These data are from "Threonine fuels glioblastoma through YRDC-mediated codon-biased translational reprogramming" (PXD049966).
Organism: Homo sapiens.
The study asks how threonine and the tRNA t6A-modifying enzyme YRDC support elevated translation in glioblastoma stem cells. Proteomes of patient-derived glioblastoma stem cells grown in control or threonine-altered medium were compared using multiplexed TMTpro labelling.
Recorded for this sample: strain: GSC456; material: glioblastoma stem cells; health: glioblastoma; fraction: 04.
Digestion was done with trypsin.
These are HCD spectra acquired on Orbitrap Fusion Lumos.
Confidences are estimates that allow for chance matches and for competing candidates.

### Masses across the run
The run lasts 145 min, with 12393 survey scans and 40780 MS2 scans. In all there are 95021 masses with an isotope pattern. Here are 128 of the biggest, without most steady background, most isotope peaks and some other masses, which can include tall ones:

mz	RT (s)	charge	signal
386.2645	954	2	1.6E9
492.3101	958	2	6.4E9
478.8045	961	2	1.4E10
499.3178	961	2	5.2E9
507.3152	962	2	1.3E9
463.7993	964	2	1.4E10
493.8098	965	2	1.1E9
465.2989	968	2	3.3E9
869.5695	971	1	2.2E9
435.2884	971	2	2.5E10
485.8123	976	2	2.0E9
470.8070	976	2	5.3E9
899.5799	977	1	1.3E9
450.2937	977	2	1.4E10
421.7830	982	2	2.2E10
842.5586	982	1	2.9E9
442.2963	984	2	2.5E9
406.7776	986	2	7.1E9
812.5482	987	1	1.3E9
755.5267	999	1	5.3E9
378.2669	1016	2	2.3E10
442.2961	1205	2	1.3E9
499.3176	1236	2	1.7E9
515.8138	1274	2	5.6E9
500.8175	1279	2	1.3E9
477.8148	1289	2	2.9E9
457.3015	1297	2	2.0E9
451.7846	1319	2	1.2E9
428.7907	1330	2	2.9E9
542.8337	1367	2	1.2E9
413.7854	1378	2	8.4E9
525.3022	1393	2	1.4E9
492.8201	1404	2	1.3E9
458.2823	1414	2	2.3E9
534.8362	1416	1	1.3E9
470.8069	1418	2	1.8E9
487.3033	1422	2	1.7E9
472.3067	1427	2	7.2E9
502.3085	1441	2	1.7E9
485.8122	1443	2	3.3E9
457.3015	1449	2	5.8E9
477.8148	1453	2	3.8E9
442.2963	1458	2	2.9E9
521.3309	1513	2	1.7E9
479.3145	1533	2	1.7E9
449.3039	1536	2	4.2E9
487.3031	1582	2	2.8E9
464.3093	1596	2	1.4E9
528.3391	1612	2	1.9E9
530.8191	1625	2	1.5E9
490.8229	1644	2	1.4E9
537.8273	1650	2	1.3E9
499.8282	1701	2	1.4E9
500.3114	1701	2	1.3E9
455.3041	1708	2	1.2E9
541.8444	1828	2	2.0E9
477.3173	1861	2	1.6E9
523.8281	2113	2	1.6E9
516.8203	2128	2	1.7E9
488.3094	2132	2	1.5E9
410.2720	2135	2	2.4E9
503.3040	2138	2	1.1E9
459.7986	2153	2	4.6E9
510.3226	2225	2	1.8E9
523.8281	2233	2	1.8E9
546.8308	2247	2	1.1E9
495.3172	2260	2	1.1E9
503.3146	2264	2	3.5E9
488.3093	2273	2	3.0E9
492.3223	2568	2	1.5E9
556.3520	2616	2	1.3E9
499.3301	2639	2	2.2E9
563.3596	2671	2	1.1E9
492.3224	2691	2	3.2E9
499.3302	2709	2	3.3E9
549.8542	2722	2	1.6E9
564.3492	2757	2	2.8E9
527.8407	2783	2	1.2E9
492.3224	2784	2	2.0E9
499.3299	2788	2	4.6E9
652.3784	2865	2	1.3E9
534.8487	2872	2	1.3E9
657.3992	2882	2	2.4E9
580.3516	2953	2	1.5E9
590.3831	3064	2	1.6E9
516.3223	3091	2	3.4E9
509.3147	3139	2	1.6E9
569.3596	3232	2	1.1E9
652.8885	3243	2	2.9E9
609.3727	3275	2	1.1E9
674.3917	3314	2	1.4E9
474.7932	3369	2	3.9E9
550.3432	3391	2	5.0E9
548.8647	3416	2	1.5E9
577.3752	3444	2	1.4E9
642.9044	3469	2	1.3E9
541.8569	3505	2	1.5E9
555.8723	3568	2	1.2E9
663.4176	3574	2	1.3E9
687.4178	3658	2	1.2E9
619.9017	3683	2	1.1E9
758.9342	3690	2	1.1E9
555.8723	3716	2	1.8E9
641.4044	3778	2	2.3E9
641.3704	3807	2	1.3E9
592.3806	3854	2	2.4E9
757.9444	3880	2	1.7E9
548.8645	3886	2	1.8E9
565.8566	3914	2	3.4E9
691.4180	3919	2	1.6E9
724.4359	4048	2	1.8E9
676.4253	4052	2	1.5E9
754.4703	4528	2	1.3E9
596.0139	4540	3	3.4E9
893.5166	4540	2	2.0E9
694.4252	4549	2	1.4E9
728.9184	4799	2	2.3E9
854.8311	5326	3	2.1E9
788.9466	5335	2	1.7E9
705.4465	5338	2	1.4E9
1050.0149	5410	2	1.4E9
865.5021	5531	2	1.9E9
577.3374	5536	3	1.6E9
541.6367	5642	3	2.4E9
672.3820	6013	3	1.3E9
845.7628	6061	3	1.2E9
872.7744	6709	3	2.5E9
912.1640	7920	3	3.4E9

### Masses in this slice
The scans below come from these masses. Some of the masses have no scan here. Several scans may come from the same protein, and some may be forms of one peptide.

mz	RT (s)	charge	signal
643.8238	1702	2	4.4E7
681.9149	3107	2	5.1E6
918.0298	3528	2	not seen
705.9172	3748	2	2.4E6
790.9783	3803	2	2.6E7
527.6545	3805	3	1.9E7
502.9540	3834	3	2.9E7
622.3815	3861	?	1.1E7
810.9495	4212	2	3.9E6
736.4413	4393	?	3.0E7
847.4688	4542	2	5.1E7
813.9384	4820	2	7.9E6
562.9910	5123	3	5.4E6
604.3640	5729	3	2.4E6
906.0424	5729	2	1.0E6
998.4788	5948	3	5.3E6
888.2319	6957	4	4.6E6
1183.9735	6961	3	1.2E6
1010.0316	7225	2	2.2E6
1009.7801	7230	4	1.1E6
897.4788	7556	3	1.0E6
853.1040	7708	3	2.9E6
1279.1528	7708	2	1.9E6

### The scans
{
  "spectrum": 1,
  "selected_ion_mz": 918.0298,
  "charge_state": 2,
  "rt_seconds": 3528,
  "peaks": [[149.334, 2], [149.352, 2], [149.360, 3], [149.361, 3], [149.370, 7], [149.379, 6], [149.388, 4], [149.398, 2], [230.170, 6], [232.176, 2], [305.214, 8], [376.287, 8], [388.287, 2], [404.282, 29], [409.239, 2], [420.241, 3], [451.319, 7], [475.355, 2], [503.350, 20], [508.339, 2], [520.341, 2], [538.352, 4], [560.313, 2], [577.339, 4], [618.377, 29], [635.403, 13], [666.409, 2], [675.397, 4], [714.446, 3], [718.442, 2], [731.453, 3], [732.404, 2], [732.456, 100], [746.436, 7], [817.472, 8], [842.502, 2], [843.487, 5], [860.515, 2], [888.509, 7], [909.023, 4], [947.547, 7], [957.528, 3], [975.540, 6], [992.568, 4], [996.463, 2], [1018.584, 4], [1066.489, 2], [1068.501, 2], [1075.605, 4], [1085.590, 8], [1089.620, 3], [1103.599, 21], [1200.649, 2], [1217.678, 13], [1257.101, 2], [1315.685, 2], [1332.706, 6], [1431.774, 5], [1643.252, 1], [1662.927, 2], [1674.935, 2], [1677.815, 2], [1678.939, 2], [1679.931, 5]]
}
Hits:
- [TMTpro]-VVN[Deamidated]GAAASQPPSK[TMTpro] 0.99
Source protein: Splicing factor 3B subunit 1 (SF3B1, O75533)
Peak identities: 451.319 is y1; 538.352 is y2; 635.403 is y3; 732.456 is y4; 860.515 is y5; 947.547 is y6; 1018.584 is y7; 1089.620 is y8; 1217.678 is y10; 1332.706 is y11; 1431.774 is y12; 404.282 is b1; 503.350 is b2; 618.377 is b3; 675.397 is b4; 746.436 is b5; 817.472 is b6; 888.509 is b7; 975.540 is b8; 1103.599 is b9; 1200.649 is b10; 520.341 is y2-18; 714.446 is y4-18; 842.502 is y5-18; 843.487 is y5-17; 1315.685 is y11-17; 957.528 is b8-18; 1085.590 is b9-18; 376.287 is a1; 475.355 is a2; 718.442 is a5; 1075.605 is a9; 909.023 is prec-18(2+); 305.214 is intact tag

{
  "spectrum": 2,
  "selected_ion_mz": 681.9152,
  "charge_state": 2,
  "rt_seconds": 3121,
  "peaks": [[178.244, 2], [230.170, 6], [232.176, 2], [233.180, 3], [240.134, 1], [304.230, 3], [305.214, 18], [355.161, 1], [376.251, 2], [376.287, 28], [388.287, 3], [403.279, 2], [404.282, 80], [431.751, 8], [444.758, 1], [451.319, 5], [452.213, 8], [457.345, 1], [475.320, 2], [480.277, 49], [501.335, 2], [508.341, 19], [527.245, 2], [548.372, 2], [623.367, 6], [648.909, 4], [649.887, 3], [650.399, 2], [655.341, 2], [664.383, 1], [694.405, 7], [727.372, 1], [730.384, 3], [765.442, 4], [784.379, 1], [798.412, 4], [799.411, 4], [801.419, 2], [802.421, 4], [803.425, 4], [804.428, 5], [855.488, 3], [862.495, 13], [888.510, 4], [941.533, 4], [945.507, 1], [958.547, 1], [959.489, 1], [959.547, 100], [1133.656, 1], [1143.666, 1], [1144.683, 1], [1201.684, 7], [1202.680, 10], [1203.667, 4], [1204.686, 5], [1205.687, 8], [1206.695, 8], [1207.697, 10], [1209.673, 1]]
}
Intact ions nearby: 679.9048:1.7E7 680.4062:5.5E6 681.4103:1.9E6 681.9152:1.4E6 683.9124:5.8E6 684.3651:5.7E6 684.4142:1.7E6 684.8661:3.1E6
Hits:
- [TMTpro]-VPPAADGK[TMTpro] 0.99
Source protein: Cell cycle exit and neuronal differentiation protein 1 (CEND1, Q8N111)
Peak identities: 451.319 is y1; 508.341 is y2; 623.367 is y3; 694.405 is y4; 765.442 is y5; 862.495 is y6; 431.751 is y6(2+); 959.547 is y7; 480.277 is y7(2+); 404.282 is b1; 501.335 is b2; 855.488 is b6; 941.533 is y7-18; 376.287 is a1; 240.134 is PAA internal; 355.161 is PAAD internal; 452.213 is PPAAD internal; 305.214 is intact tag

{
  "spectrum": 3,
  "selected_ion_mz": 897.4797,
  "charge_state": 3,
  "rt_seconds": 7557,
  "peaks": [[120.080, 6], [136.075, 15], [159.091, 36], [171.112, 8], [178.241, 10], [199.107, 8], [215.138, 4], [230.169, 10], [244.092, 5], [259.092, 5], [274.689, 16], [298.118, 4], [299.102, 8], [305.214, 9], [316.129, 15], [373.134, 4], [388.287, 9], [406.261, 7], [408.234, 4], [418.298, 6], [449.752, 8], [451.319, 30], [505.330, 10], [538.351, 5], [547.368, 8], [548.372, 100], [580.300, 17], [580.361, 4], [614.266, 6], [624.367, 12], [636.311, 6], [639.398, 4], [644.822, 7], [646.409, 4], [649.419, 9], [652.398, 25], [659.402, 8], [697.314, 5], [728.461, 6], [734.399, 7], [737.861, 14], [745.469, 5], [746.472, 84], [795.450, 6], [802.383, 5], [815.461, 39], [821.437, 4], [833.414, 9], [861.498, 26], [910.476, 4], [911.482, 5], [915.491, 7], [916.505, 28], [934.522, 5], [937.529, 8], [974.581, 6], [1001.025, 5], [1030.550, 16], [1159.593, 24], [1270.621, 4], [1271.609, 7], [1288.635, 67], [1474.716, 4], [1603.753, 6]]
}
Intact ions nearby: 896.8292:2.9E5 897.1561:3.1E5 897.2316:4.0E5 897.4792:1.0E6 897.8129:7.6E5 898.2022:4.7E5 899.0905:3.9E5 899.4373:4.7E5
Hits:
- [TMTpro]-TVFYTNEEWELLDPTPK[TMTpro] 0.99
Source protein: TBC1 domain family member 2B (TBC1D2B, Q9UPU7)
Peak identities: 451.319 is y1; 548.372 is y2; 274.689 is y2(2+); 649.419 is y3; 746.472 is y4; 861.498 is y5; 974.581 is y6; 406.261 is b1; 505.330 is b2; 652.398 is b3; 815.461 is b4; 916.505 is b5; 1030.550 is b6; 1159.593 is b7; 1288.635 is b8; 1474.716 is b9; 1603.753 is b10; 728.461 is y4-18; 1270.621 is b8-18; 1271.609 is b8-17; 171.112 is PT-28 internal; 199.107 is PT internal; 244.092 is NE internal; 259.092 is EE internal; 298.118 is EW-18 internal; 316.129 is EW internal; 373.134 is NEE internal; 120.080 is imm F; 136.075 is imm Y; 159.091 is imm W; 305.214 is intact tag

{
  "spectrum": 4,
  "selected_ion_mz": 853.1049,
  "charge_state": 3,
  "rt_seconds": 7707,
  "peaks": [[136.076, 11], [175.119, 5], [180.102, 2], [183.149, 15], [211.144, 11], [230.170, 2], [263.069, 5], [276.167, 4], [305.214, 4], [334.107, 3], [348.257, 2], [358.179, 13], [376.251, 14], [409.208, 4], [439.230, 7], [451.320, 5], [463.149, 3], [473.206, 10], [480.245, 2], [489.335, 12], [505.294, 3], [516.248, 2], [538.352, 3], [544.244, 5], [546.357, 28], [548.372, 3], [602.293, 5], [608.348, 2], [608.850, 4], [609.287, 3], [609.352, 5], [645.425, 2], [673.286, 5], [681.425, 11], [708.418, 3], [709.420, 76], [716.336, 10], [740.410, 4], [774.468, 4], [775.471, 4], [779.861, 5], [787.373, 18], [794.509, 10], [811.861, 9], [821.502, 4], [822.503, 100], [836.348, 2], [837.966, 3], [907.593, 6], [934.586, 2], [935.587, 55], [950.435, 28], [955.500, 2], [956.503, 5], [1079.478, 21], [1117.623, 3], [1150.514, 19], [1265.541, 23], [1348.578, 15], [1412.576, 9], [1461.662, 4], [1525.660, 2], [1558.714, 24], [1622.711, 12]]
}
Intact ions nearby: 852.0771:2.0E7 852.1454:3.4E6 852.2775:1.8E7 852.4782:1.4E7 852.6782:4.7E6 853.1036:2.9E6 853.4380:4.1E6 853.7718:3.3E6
Hits:
- [TMTpro]-AIGYLIPLM[Oxidation]DAEYANYYTR 0.99
Source protein: Splicing factor 3B subunit 1 (SF3B1, O75533)
Peak identities: 175.119 is y1; 276.167 is y2; 439.230 is y3; 602.293 is y4; 716.336 is y5; 787.373 is y6; 950.435 is y7; 1079.478 is y8; 1150.514 is y9; 1265.541 is y10; 1412.576 is y11; 1525.660 is y12; 1622.711 is y13; 811.861 is y13(2+); 376.251 is b1; 489.335 is b2; 546.357 is b3; 709.420 is b4; 822.503 is b5; 935.587 is b6; 1348.578 is y11-64; 1461.662 is y12-64; 1558.714 is y13-64; 779.861 is y13-64(2+); 348.257 is a1; 681.425 is a4; 794.509 is a5; 907.593 is a6; 183.149 is IP-28 internal; 211.144 is IP internal; 263.069 is M[Oxidation]D internal; 334.107 is M[Oxidation]DA internal; 358.179 is PLM[Oxidation] internal; 463.149 is M[Oxidation]DAE internal; 473.206 is PLM[Oxidation]D internal; 544.244 is PLM[Oxidation]DA internal; 673.286 is PLM[Oxidation]DAE internal; 136.076 is imm Y; 305.214 is intact tag
Apparently also in the isolation window: [TMTpro]-LQVELDNVTGLLSQSDSK[TMTpro], 3+, precursor 852.15. Ions: 451.320 is y1; 538.352 is y2; 645.425 is b3; 740.410 is y4; 774.468 is b4; 955.500 is y6

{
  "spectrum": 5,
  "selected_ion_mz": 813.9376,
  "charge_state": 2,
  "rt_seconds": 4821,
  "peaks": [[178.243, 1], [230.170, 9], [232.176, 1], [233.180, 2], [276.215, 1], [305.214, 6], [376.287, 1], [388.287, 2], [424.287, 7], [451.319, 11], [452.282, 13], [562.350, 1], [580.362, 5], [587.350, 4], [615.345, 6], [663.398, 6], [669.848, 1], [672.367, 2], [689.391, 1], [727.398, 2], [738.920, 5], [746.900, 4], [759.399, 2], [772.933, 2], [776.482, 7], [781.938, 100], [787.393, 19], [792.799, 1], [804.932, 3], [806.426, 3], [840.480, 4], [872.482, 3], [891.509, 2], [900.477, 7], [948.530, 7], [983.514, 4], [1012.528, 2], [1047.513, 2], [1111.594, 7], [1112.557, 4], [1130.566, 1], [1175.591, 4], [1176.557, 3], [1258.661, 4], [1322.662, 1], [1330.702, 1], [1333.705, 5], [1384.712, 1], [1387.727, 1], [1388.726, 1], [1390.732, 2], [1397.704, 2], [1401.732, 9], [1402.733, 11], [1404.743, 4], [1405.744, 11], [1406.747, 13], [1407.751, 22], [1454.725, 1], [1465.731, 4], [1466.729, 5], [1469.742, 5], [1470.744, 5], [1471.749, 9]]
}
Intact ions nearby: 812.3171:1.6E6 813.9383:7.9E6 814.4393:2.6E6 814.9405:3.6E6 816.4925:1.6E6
Hits:
- [TMTpro]-FYGDLM[Oxidation]EK[TMTpro] 0.99
Source protein: Probable ATP-dependent RNA helicase DDX23 (DDX23, Q9BUQ8)
Peak identities: 451.319 is y1; 580.362 is y2; 727.398 is y3; 840.480 is y4; 1012.528 is y6; 1175.591 is y7; 452.282 is b1; 615.345 is b2; 672.367 is b3; 787.393 is b4; 900.477 is b5; 1047.513 is b6; 1176.557 is b7; 562.350 is y2-18; 663.398 is y3-64; 776.482 is y4-64; 891.509 is y5-64; 948.530 is y6-64; 1111.594 is y7-64; 983.514 is b6-64; 1112.557 is b7-64; 424.287 is a1; 587.350 is a2; 759.399 is a4; 872.482 is a5; 781.938 is prec-64(2+); 804.932 is prec-18(2+); 305.214 is intact tag

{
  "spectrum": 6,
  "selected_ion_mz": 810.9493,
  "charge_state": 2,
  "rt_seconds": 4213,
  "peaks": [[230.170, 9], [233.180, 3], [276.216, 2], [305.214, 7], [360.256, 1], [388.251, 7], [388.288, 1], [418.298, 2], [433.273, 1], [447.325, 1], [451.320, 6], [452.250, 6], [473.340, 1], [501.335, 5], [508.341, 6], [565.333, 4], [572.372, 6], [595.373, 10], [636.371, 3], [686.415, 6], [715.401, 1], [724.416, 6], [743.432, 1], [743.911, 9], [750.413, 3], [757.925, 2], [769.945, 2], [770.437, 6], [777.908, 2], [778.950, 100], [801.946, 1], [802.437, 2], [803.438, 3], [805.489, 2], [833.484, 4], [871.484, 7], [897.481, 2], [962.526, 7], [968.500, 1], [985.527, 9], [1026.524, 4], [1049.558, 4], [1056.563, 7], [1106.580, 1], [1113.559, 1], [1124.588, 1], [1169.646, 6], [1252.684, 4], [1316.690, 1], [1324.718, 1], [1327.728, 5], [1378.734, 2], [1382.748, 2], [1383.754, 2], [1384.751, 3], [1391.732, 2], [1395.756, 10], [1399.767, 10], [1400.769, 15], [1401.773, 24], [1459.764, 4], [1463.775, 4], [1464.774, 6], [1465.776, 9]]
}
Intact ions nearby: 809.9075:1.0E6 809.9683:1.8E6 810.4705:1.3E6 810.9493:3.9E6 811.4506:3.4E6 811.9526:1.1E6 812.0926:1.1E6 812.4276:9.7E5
Hits:
- [TMTpro]-M[Oxidation]LANFESGK[TMTpro] 0.99
Source protein: Probable ATP-dependent RNA helicase DDX23 (DDX23, Q9BUQ8)
Peak identities: 451.320 is y1; 508.341 is y2; 595.373 is y3; 724.416 is y4; 871.484 is y5; 985.527 is y6; 1056.563 is y7; 1169.646 is y8; 452.250 is b1; 565.333 is b2; 636.371 is b3; 750.413 is b4; 897.481 is b5; 1026.524 is b6; 1113.559 is b7; 968.500 is y6-17; 501.335 is b2-64; 572.372 is b3-64; 686.415 is b4-64; 833.484 is b5-64; 962.526 is b6-64; 1049.558 is b7-64; 1106.580 is b8-64; 778.950 is prec-64(2+); 801.946 is prec-18(2+); 802.437 is prec-17(2+); 305.214 is intact tag

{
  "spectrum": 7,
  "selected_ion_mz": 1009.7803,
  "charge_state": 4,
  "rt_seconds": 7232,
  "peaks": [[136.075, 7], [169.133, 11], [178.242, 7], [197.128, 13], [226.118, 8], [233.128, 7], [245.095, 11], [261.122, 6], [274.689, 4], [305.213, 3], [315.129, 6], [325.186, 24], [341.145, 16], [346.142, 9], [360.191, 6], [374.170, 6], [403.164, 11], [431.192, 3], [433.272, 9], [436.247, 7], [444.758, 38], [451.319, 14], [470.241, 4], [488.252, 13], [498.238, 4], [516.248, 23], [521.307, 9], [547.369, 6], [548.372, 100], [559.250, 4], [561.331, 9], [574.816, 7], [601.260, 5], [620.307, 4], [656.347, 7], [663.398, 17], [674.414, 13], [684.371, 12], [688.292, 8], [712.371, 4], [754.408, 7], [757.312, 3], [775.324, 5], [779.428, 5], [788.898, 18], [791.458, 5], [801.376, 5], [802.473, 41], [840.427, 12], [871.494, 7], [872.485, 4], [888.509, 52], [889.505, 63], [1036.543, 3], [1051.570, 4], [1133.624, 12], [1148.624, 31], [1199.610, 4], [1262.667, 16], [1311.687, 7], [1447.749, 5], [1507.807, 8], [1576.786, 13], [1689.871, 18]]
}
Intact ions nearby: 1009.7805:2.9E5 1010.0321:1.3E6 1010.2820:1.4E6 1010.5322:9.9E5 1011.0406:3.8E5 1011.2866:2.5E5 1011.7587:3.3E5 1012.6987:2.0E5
Hits:
- [TMTpro]-QQLQSPFEGQEIPM[Oxidation]TGIPVQPVYPYPQDPK[TMTpro] 0.99
Source protein: Protein shisa-4 (SHISA4, Q96DD7)
Peak identities: 451.319 is y1; 548.372 is y2; 274.689 is y2(2+); 663.398 is y3; 791.458 is y4; 888.509 is y5; 444.758 is y5(2+); 1051.570 is y6; 1148.624 is y7; 574.816 is y7(2+); 1311.687 is y8; 656.347 is y8(2+); 1507.807 is y10; 754.408 is y10(2+); 433.272 is b1; 561.331 is b2; 674.414 is b3; 802.473 is b4; 889.505 is b5; 1133.624 is b7; 1262.667 is b8; 1447.749 is b10; 1576.786 is b11; 1689.871 is b12; 436.247 is y5-17(2+); 871.494 is b5-18; 872.485 is b5-17; 169.133 is PV-28 internal; 197.128 is PV internal; 226.118 is QP internal; 233.128 is YP-28 internal; 245.095 is PM[Oxidation] internal; 261.122 is YP internal; 315.129 is EGQ internal; 325.186 is PVQ internal; 341.145 is PQD internal; 346.142 is PM[Oxidation]T internal; 360.191 is PVY internal; 374.170 is PFE internal; 403.164 is PM[Oxidation]TG internal; 431.192 is PFEG internal; 488.252 is QPVY internal; 516.248 is PM[Oxidation]TGI internal; 521.307 is PVQPV internal; 559.250 is PFEGQ internal; 601.260 is PYPQD internal; 620.307 is PVYPY internal; 684.371 is PVQPVY internal; 688.292 is PFEGQE internal; 136.075 is imm Y; 305.213 is intact tag

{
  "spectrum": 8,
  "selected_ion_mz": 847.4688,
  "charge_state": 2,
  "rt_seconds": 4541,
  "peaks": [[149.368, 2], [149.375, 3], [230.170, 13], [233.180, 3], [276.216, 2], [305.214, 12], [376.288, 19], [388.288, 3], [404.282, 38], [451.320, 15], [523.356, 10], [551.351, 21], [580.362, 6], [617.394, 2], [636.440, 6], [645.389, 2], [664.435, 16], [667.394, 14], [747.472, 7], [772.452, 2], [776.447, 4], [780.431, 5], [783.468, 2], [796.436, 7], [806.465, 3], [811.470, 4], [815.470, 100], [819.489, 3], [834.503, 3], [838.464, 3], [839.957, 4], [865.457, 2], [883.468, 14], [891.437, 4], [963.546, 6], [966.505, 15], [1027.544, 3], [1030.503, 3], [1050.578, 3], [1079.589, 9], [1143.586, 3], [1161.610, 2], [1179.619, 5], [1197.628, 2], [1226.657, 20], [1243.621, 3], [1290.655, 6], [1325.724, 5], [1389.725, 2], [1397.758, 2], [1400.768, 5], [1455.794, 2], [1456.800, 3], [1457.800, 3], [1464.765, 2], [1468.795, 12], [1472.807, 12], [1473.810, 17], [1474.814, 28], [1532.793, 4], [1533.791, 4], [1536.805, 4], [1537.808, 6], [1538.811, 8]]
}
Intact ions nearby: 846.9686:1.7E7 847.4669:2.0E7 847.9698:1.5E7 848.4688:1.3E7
Hits:
- [TMTpro]-VFLM[Oxidation]SESEK[TMTpro] 0.99
Source protein: Probable ATP-dependent RNA helicase DDX23 (DDX23, Q9BUQ8)
Peak identities: 451.320 is y1; 580.362 is y2; 667.394 is y3; 796.436 is y4; 883.468 is y5; 1030.503 is y6; 1143.586 is y7; 1290.655 is y8; 404.282 is b1; 551.351 is b2; 664.435 is b3; 811.470 is b4; 1027.544 is b6; 1243.621 is b8; 865.457 is y5-18; 966.505 is y6-64; 1079.589 is y7-64; 1226.657 is y8-64; 747.472 is b4-64; 834.503 is b5-64; 963.546 is b6-64; 1050.578 is b7-64; 1179.619 is b8-64; 376.288 is a1; 523.356 is a2; 636.440 is a3; 815.470 is prec-64(2+); 838.464 is prec-18(2+); 305.214 is intact tag

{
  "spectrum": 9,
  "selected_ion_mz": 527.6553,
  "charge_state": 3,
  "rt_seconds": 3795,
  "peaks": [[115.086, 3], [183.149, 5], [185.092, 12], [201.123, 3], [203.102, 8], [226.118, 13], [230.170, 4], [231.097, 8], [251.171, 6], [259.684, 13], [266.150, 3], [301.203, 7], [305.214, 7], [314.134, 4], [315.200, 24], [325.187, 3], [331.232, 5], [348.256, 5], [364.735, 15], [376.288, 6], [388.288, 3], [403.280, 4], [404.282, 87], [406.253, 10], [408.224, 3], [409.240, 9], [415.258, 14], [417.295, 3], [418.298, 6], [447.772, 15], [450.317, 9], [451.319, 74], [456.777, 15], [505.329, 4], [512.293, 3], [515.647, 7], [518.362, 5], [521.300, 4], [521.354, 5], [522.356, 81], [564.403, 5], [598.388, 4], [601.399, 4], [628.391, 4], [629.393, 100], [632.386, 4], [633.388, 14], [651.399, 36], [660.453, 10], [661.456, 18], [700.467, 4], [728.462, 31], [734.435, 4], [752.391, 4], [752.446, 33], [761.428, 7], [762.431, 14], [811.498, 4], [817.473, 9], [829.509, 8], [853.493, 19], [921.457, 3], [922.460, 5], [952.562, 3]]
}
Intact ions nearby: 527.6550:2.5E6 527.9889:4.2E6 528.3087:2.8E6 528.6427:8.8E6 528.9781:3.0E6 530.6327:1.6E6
Hits:
- [TMTpro]-VPQVTTEAK[TMTpro] 0.99
Source protein: Cell cycle exit and neuronal differentiation protein 1 (CEND1, Q8N111)
Peak identities: 451.319 is y1; 522.356 is y2; 651.399 is y3; 752.446 is y4; 853.493 is y5; 952.562 is y6; 404.282 is b1; 629.393 is b3; 728.462 is b4; 829.509 is b5; 505.329 is y2-17; 633.388 is y3-18; 734.435 is y4-18; 811.498 is b5-18; 376.288 is a1; 601.399 is a3; 700.467 is a4; 185.092 is TT-18 internal; 201.123 is VT internal; 203.102 is TT internal; 226.118 is PQ internal; 231.097 is TE internal; 325.187 is PQV internal; 305.214 is intact tag

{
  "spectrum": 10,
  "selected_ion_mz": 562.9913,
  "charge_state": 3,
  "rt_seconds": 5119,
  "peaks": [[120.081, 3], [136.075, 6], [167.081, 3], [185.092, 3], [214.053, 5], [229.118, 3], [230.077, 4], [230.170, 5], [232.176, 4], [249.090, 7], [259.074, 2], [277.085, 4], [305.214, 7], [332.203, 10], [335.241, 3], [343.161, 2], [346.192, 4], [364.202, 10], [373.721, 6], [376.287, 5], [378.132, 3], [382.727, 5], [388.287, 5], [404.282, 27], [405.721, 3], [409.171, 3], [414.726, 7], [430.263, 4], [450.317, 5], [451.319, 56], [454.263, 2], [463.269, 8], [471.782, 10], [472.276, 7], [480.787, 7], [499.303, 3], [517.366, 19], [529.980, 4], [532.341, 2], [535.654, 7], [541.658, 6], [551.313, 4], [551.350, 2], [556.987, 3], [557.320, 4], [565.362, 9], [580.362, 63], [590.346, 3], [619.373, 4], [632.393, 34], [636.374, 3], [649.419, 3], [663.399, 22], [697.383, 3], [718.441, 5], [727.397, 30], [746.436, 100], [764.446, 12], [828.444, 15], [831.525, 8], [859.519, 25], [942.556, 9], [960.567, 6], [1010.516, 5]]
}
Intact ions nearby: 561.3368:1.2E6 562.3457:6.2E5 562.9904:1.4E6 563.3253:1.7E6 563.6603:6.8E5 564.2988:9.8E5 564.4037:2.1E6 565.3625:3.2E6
Hits:
- [TMTpro]-VLDNLTM[Oxidation]EK[TMTpro] 0.99
Source protein: Keratin, type I cytoskeletal 9 (KRT9, P35527) (or a close relative), a common contaminant
Peak identities: 451.319 is y1; 580.362 is y2; 727.397 is y3; 364.202 is y3(2+); 828.444 is y4; 414.726 is y4(2+); 404.282 is b1; 517.366 is b2; 632.393 is b3; 746.436 is b4; 859.519 is b5; 960.567 is b6; 663.399 is y3-64; 332.203 is y3-64(2+); 764.446 is y4-64; 382.727 is y4-64(2+); 405.721 is y4-18(2+); 942.556 is b6-18; 376.287 is a1; 718.441 is a4; 831.525 is a5; 541.658 is prec-64(3+); 556.987 is prec-18(3+); 557.320 is prec-17(3+); 229.118 is LD internal; 230.077 is DN internal; 249.090 is TM[Oxidation] internal; 259.074 is M[Oxidation]E-18 internal; 277.085 is M[Oxidation]E internal; 343.161 is LDN internal; 378.132 is TM[Oxidation]E internal; 305.214 is intact tag

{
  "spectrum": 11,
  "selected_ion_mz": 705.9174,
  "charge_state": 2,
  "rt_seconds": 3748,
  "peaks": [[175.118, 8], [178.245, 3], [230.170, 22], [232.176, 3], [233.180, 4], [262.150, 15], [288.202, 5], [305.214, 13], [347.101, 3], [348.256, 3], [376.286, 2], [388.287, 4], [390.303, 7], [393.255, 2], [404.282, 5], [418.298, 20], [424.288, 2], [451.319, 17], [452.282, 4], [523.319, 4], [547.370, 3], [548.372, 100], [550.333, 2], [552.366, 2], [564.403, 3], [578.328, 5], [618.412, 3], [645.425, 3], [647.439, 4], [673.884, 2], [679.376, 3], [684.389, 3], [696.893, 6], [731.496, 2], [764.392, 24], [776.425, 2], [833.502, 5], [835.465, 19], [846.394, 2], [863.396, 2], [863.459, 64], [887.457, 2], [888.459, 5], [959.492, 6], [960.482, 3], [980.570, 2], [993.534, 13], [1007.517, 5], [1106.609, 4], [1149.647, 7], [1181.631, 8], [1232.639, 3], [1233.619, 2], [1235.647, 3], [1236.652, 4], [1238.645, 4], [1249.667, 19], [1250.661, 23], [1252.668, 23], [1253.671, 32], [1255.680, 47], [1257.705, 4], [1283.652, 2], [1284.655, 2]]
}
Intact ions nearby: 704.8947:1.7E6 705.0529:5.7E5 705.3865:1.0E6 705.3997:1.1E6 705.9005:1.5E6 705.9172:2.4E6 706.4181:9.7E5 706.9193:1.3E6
Hits:
- [TMTpro]-LC[Carbamidomethyl]EGVPK[TMTpro] 0.90
Source protein: TBC1 domain family member 2B (TBC1D2B, Q9UPU7)
Peak identities: 451.319 is y1; 548.372 is y2; 647.439 is y3; 833.502 is y5; 993.534 is y6; 418.298 is b1; 578.328 is b2; 764.392 is b4; 863.459 is b5; 390.303 is a1; 550.333 is a2; 679.376 is a3; 835.465 is a5; 347.101 is C[Carbamidomethyl]EG internal; 305.214 is intact tag

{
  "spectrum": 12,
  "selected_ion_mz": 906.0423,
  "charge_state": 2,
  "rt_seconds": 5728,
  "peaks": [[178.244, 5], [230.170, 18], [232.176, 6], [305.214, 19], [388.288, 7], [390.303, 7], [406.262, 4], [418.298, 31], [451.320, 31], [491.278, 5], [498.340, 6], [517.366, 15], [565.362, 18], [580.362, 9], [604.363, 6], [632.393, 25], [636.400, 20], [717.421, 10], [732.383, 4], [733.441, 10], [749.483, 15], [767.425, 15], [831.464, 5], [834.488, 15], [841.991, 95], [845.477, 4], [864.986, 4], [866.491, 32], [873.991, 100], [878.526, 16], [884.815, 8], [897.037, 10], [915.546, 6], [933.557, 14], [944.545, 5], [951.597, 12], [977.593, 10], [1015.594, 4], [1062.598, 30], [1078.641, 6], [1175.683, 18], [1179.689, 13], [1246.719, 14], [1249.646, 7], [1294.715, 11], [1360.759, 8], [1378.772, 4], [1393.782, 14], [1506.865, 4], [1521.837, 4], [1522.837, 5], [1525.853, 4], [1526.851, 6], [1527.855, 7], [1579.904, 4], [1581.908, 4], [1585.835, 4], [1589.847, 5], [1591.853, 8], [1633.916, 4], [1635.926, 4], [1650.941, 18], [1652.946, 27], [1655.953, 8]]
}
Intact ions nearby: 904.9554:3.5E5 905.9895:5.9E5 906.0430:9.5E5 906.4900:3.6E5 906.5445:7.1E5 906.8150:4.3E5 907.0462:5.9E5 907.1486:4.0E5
Hits:
- [TMTpro]-LVDTTVELANK[TMTpro] 0.99
Source protein: Splicing factor 3B subunit 1 (SF3B1, O75533)
Peak identities: 451.320 is y1; 565.362 is y2; 636.400 is y3; 749.483 is y4; 878.526 is y5; 977.593 is y6; 1078.641 is y7; 1179.689 is y8; 1294.715 is y9; 1393.782 is y10; 418.298 is b1; 517.366 is b2; 632.393 is b3; 733.441 is b4; 834.488 is b5; 933.557 is b6; 1062.598 is b7; 1175.683 is b8; 1246.719 is b9; 1360.759 is b10; 915.546 is b6-18; 390.303 is a1; 897.037 is prec-18(2+); 305.214 is intact tag

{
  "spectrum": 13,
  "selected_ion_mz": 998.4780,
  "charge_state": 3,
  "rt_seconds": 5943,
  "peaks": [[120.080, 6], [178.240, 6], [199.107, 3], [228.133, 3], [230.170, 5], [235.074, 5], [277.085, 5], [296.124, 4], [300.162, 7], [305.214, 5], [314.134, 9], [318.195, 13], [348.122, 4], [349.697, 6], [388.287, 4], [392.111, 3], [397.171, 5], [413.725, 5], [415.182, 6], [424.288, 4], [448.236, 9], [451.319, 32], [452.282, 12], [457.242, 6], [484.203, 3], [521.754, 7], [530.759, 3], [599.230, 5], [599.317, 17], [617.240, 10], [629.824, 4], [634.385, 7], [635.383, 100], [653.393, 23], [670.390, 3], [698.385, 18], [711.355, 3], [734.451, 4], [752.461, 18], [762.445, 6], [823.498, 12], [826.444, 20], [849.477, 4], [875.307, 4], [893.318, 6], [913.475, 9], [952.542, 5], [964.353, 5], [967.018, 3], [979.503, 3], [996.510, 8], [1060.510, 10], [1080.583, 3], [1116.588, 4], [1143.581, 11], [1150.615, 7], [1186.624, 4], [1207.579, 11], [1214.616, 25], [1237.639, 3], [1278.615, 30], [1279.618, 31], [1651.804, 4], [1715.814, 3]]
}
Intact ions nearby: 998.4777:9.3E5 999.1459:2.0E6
Hits: no peptide assigned

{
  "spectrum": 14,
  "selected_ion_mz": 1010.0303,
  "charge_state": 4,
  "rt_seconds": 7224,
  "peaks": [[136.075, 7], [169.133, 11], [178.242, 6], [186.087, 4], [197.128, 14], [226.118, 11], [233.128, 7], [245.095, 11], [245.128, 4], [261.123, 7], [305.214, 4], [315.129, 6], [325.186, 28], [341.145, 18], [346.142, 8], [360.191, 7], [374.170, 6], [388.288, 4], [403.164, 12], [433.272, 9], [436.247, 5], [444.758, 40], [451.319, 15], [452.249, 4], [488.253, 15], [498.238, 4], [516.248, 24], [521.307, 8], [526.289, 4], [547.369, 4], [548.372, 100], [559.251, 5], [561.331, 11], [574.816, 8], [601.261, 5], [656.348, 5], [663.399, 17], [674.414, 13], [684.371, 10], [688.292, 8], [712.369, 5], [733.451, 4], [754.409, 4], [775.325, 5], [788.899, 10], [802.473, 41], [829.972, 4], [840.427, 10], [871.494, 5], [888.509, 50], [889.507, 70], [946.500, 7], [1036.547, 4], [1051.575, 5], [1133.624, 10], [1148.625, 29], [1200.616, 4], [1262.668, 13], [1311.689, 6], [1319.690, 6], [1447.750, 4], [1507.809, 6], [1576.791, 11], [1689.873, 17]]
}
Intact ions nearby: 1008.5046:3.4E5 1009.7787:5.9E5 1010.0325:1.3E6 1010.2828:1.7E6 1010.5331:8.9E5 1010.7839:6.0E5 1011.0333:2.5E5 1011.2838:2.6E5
Hits:
- [TMTpro]-QQLQSPFEGQEIPM[Oxidation]TGIPVQPVYPYPQDPK[TMTpro] picked at isotope +1 0.95
Source protein: Protein shisa-4 (SHISA4, Q96DD7)
Peak identities: 451.319 is y1; 548.372 is y2; 663.399 is y3; 888.509 is y5; 444.758 is y5(2+); 1051.575 is y6; 526.289 is y6(2+); 1148.625 is y7; 574.816 is y7(2+); 1311.689 is y8; 656.348 is y8(2+); 1507.809 is y10; 754.409 is y10(2+); 433.272 is b1; 561.331 is b2; 674.414 is b3; 802.473 is b4; 889.507 is b5; 1133.624 is b7; 1262.668 is b8; 1319.690 is b9; 1447.750 is b10; 1576.791 is b11; 1689.873 is b12; 436.247 is y5-17(2+); 871.494 is b5-18; 169.133 is PV-28 internal; 186.087 is GQ internal; 197.128 is PV internal; 226.118 is QP internal; 233.128 is YP-28 internal; 245.095 is PM[Oxidation] internal; 245.128 is PF internal; 261.123 is YP internal; 315.129 is EGQ internal; 325.186 is PVQ internal; 341.145 is PQD internal; 346.142 is PM[Oxidation]T internal; 360.191 is PVY internal; 374.170 is PFE internal; 403.164 is PM[Oxidation]TG internal; 488.253 is QPVY internal; 516.248 is PM[Oxidation]TGI internal; 521.307 is PVQPV internal; 559.251 is PFEGQ internal; 601.261 is PYPQD internal; 684.371 is PVQPVY internal; 688.292 is PFEGQE internal; 136.075 is imm Y; 305.214 is intact tag

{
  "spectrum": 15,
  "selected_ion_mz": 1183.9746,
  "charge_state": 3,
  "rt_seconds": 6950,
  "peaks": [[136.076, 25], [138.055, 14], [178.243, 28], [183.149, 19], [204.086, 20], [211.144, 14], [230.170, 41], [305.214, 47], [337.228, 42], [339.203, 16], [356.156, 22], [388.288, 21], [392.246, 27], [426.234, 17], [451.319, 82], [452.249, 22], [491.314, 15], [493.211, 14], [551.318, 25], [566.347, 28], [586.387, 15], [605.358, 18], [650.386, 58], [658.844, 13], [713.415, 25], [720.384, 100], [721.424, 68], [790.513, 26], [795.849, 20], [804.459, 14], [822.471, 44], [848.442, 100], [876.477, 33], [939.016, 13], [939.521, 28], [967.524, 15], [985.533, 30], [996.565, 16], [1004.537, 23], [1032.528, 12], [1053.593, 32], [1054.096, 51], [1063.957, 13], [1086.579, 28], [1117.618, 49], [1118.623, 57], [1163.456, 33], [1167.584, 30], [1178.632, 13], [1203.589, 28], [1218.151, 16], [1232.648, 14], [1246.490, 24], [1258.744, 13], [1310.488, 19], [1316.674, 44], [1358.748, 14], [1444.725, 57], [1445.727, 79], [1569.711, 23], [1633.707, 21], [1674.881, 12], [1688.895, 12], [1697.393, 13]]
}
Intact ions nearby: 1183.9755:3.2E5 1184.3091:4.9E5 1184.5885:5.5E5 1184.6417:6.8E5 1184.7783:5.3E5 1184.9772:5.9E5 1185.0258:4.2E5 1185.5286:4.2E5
Hits:
- [TMTpro]-SVNDQPSGNLPFLK[TMTpro]PDDIQYFDK[TMTpro] 0.99
Source protein: Splicing factor 3B subunit 1 (SF3B1, O75533)
Peak identities: 451.319 is y1; 566.347 is y2; 713.415 is y3; 876.477 is y4; 1004.537 is y5; 1117.618 is y6; 1232.648 is y7; 1444.725 is y9; 939.016 is y10(2+); 392.246 is b1; 491.314 is b2; 605.358 is b3; 720.384 is b4; 848.442 is b5; 1032.528 is b7; 1203.589 is b9; 1316.674 is b10; 1053.593 is b14(2+); 356.156 is PSGN internal; 790.513 is PFLK[TMTpro] internal; 136.076 is imm Y; 305.214 is intact tag; 939.521 is y10(2+)+i; 1054.096 is b14(2+)+i; 1118.623 is y6+i; 1445.727 is y9+i

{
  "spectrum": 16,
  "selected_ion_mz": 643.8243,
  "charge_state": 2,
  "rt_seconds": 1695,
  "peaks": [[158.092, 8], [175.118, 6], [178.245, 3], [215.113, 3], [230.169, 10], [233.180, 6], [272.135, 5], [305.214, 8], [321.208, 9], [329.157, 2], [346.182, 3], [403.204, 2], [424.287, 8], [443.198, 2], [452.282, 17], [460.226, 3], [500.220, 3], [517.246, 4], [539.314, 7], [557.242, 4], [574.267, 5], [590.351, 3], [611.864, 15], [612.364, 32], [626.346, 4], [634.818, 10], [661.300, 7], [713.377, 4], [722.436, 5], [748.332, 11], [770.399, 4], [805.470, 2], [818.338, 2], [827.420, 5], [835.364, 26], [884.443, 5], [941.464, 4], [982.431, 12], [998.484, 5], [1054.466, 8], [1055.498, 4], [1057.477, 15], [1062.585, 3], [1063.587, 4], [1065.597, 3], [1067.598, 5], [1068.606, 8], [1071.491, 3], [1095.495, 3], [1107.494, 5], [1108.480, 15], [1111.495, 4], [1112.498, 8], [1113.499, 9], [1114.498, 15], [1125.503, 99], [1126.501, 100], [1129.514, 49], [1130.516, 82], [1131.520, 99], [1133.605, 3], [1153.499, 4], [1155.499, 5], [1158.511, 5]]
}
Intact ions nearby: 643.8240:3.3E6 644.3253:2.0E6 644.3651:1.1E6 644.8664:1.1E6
Hits:
- [TMTpro]-FSSSGGGGGGGR 0.99
Source protein: Keratin, type I cytoskeletal 9 (KRT9, P35527) (or a close relative), a common contaminant
Peak identities: 175.118 is y1; 346.182 is y4; 403.204 is y5; 460.226 is y6; 517.246 is y7; 574.267 is y8; 661.300 is y9; 748.332 is y10; 835.364 is y11; 452.282 is b1; 539.314 is b2; 626.346 is b3; 713.377 is b4; 770.399 is b5; 827.420 is b6; 884.443 is b7; 941.464 is b8; 998.484 is b9; 1055.498 is b10; 158.092 is y1-17; 215.113 is y2-17; 272.135 is y3-17; 329.157 is y4-17; 443.198 is y6-17; 500.220 is y7-17; 557.242 is y8-17; 818.338 is y11-17; 424.287 is a1; 634.818 is prec-18(2+); 305.214 is intact tag

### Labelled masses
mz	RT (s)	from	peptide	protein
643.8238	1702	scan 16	[TMTpro]-FSSSGGGGGGGR	KRT9 (or a close relative), a contaminant
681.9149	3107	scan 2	[TMTpro]-VPPAADGK[TMTpro]	CEND1
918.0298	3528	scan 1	[TMTpro]-VVN[Deamidated]GAAASQPPSK[TMTpro]	SF3B1
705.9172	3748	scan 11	[TMTpro]-LC[Carbamidomethyl]EGVPK[TMTpro]	TBC1D2B
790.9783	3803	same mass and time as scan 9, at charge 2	[TMTpro]-VPQVTTEAK[TMTpro]	CEND1
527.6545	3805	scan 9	[TMTpro]-VPQVTTEAK[TMTpro]	CEND1
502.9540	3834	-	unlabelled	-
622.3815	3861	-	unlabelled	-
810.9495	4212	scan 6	[TMTpro]-M[Oxidation]LANFESGK[TMTpro]	DDX23
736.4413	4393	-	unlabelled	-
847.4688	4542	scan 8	[TMTpro]-VFLM[Oxidation]SESEK[TMTpro]	DDX23
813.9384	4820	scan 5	[TMTpro]-FYGDLM[Oxidation]EK[TMTpro]	DDX23
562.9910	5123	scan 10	[TMTpro]-VLDNLTM[Oxidation]EK[TMTpro]	KRT9 (or a close relative), a contaminant
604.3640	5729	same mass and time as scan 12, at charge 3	[TMTpro]-LVDTTVELANK[TMTpro]	SF3B1
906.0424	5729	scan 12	[TMTpro]-LVDTTVELANK[TMTpro]	SF3B1
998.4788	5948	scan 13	unlabelled	-
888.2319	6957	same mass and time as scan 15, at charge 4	[TMTpro]-SVNDQPSGNLPFLK[TMTpro]PDDIQYFDK[TMTpro]	SF3B1
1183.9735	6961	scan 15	[TMTpro]-SVNDQPSGNLPFLK[TMTpro]PDDIQYFDK[TMTpro]	SF3B1
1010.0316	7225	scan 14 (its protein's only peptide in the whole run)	[TMTpro]-QQLQSPFEGQEIPM[Oxidation]TGIPVQPVYPYPQDPK[TMTpro] picked at isotope +1	SHISA4 (rests on one peptide)
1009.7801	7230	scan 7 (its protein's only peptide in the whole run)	[TMTpro]-QQLQSPFEGQEIPM[Oxidation]TGIPVQPVYPYPQDPK[TMTpro]	SHISA4 (rests on one peptide)
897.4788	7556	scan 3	[TMTpro]-TVFYTNEEWELLDPTPK[TMTpro]	TBC1D2B
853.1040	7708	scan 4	[TMTpro]-AIGYLIPLM[Oxidation]DAEYANYYTR	SF3B1
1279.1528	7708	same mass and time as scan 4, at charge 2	[TMTpro]-AIGYLIPLM[Oxidation]DAEYANYYTR	SF3B1

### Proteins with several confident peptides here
- Scans 1, 4, 12 and 15: 4 peptides of Splicing factor 3B subunit 1 (SF3B1, O75533). These scans cover residues 183-195, 455-477, 749-767 and 833-843 of its 1304 residues.
- Scans 2 and 9: 2 peptides of Cell cycle exit and neuronal differentiation protein 1 (CEND1, Q8N111). These scans cover residues 17-33 of its 149 residues.
- Scans 3 and 11: 2 peptides of TBC1 domain family member 2B (TBC1D2B, Q9UPU7). These scans cover residues 246-262 and 386-392 of its 963 residues.
- Scans 5, 6 and 8: 3 peptides of Probable ATP-dependent RNA helicase DDX23 (DDX23, Q9BUQ8). These scans cover residues 319-326, 588-596 and 643-651 of its 820 residues.
- Scans 10 and 16: 2 peptides of Keratin, type I cytoskeletal 9 (KRT9, P35527), a common contaminant. These scans cover residues 35-46 and 263-271 of its 623 residues.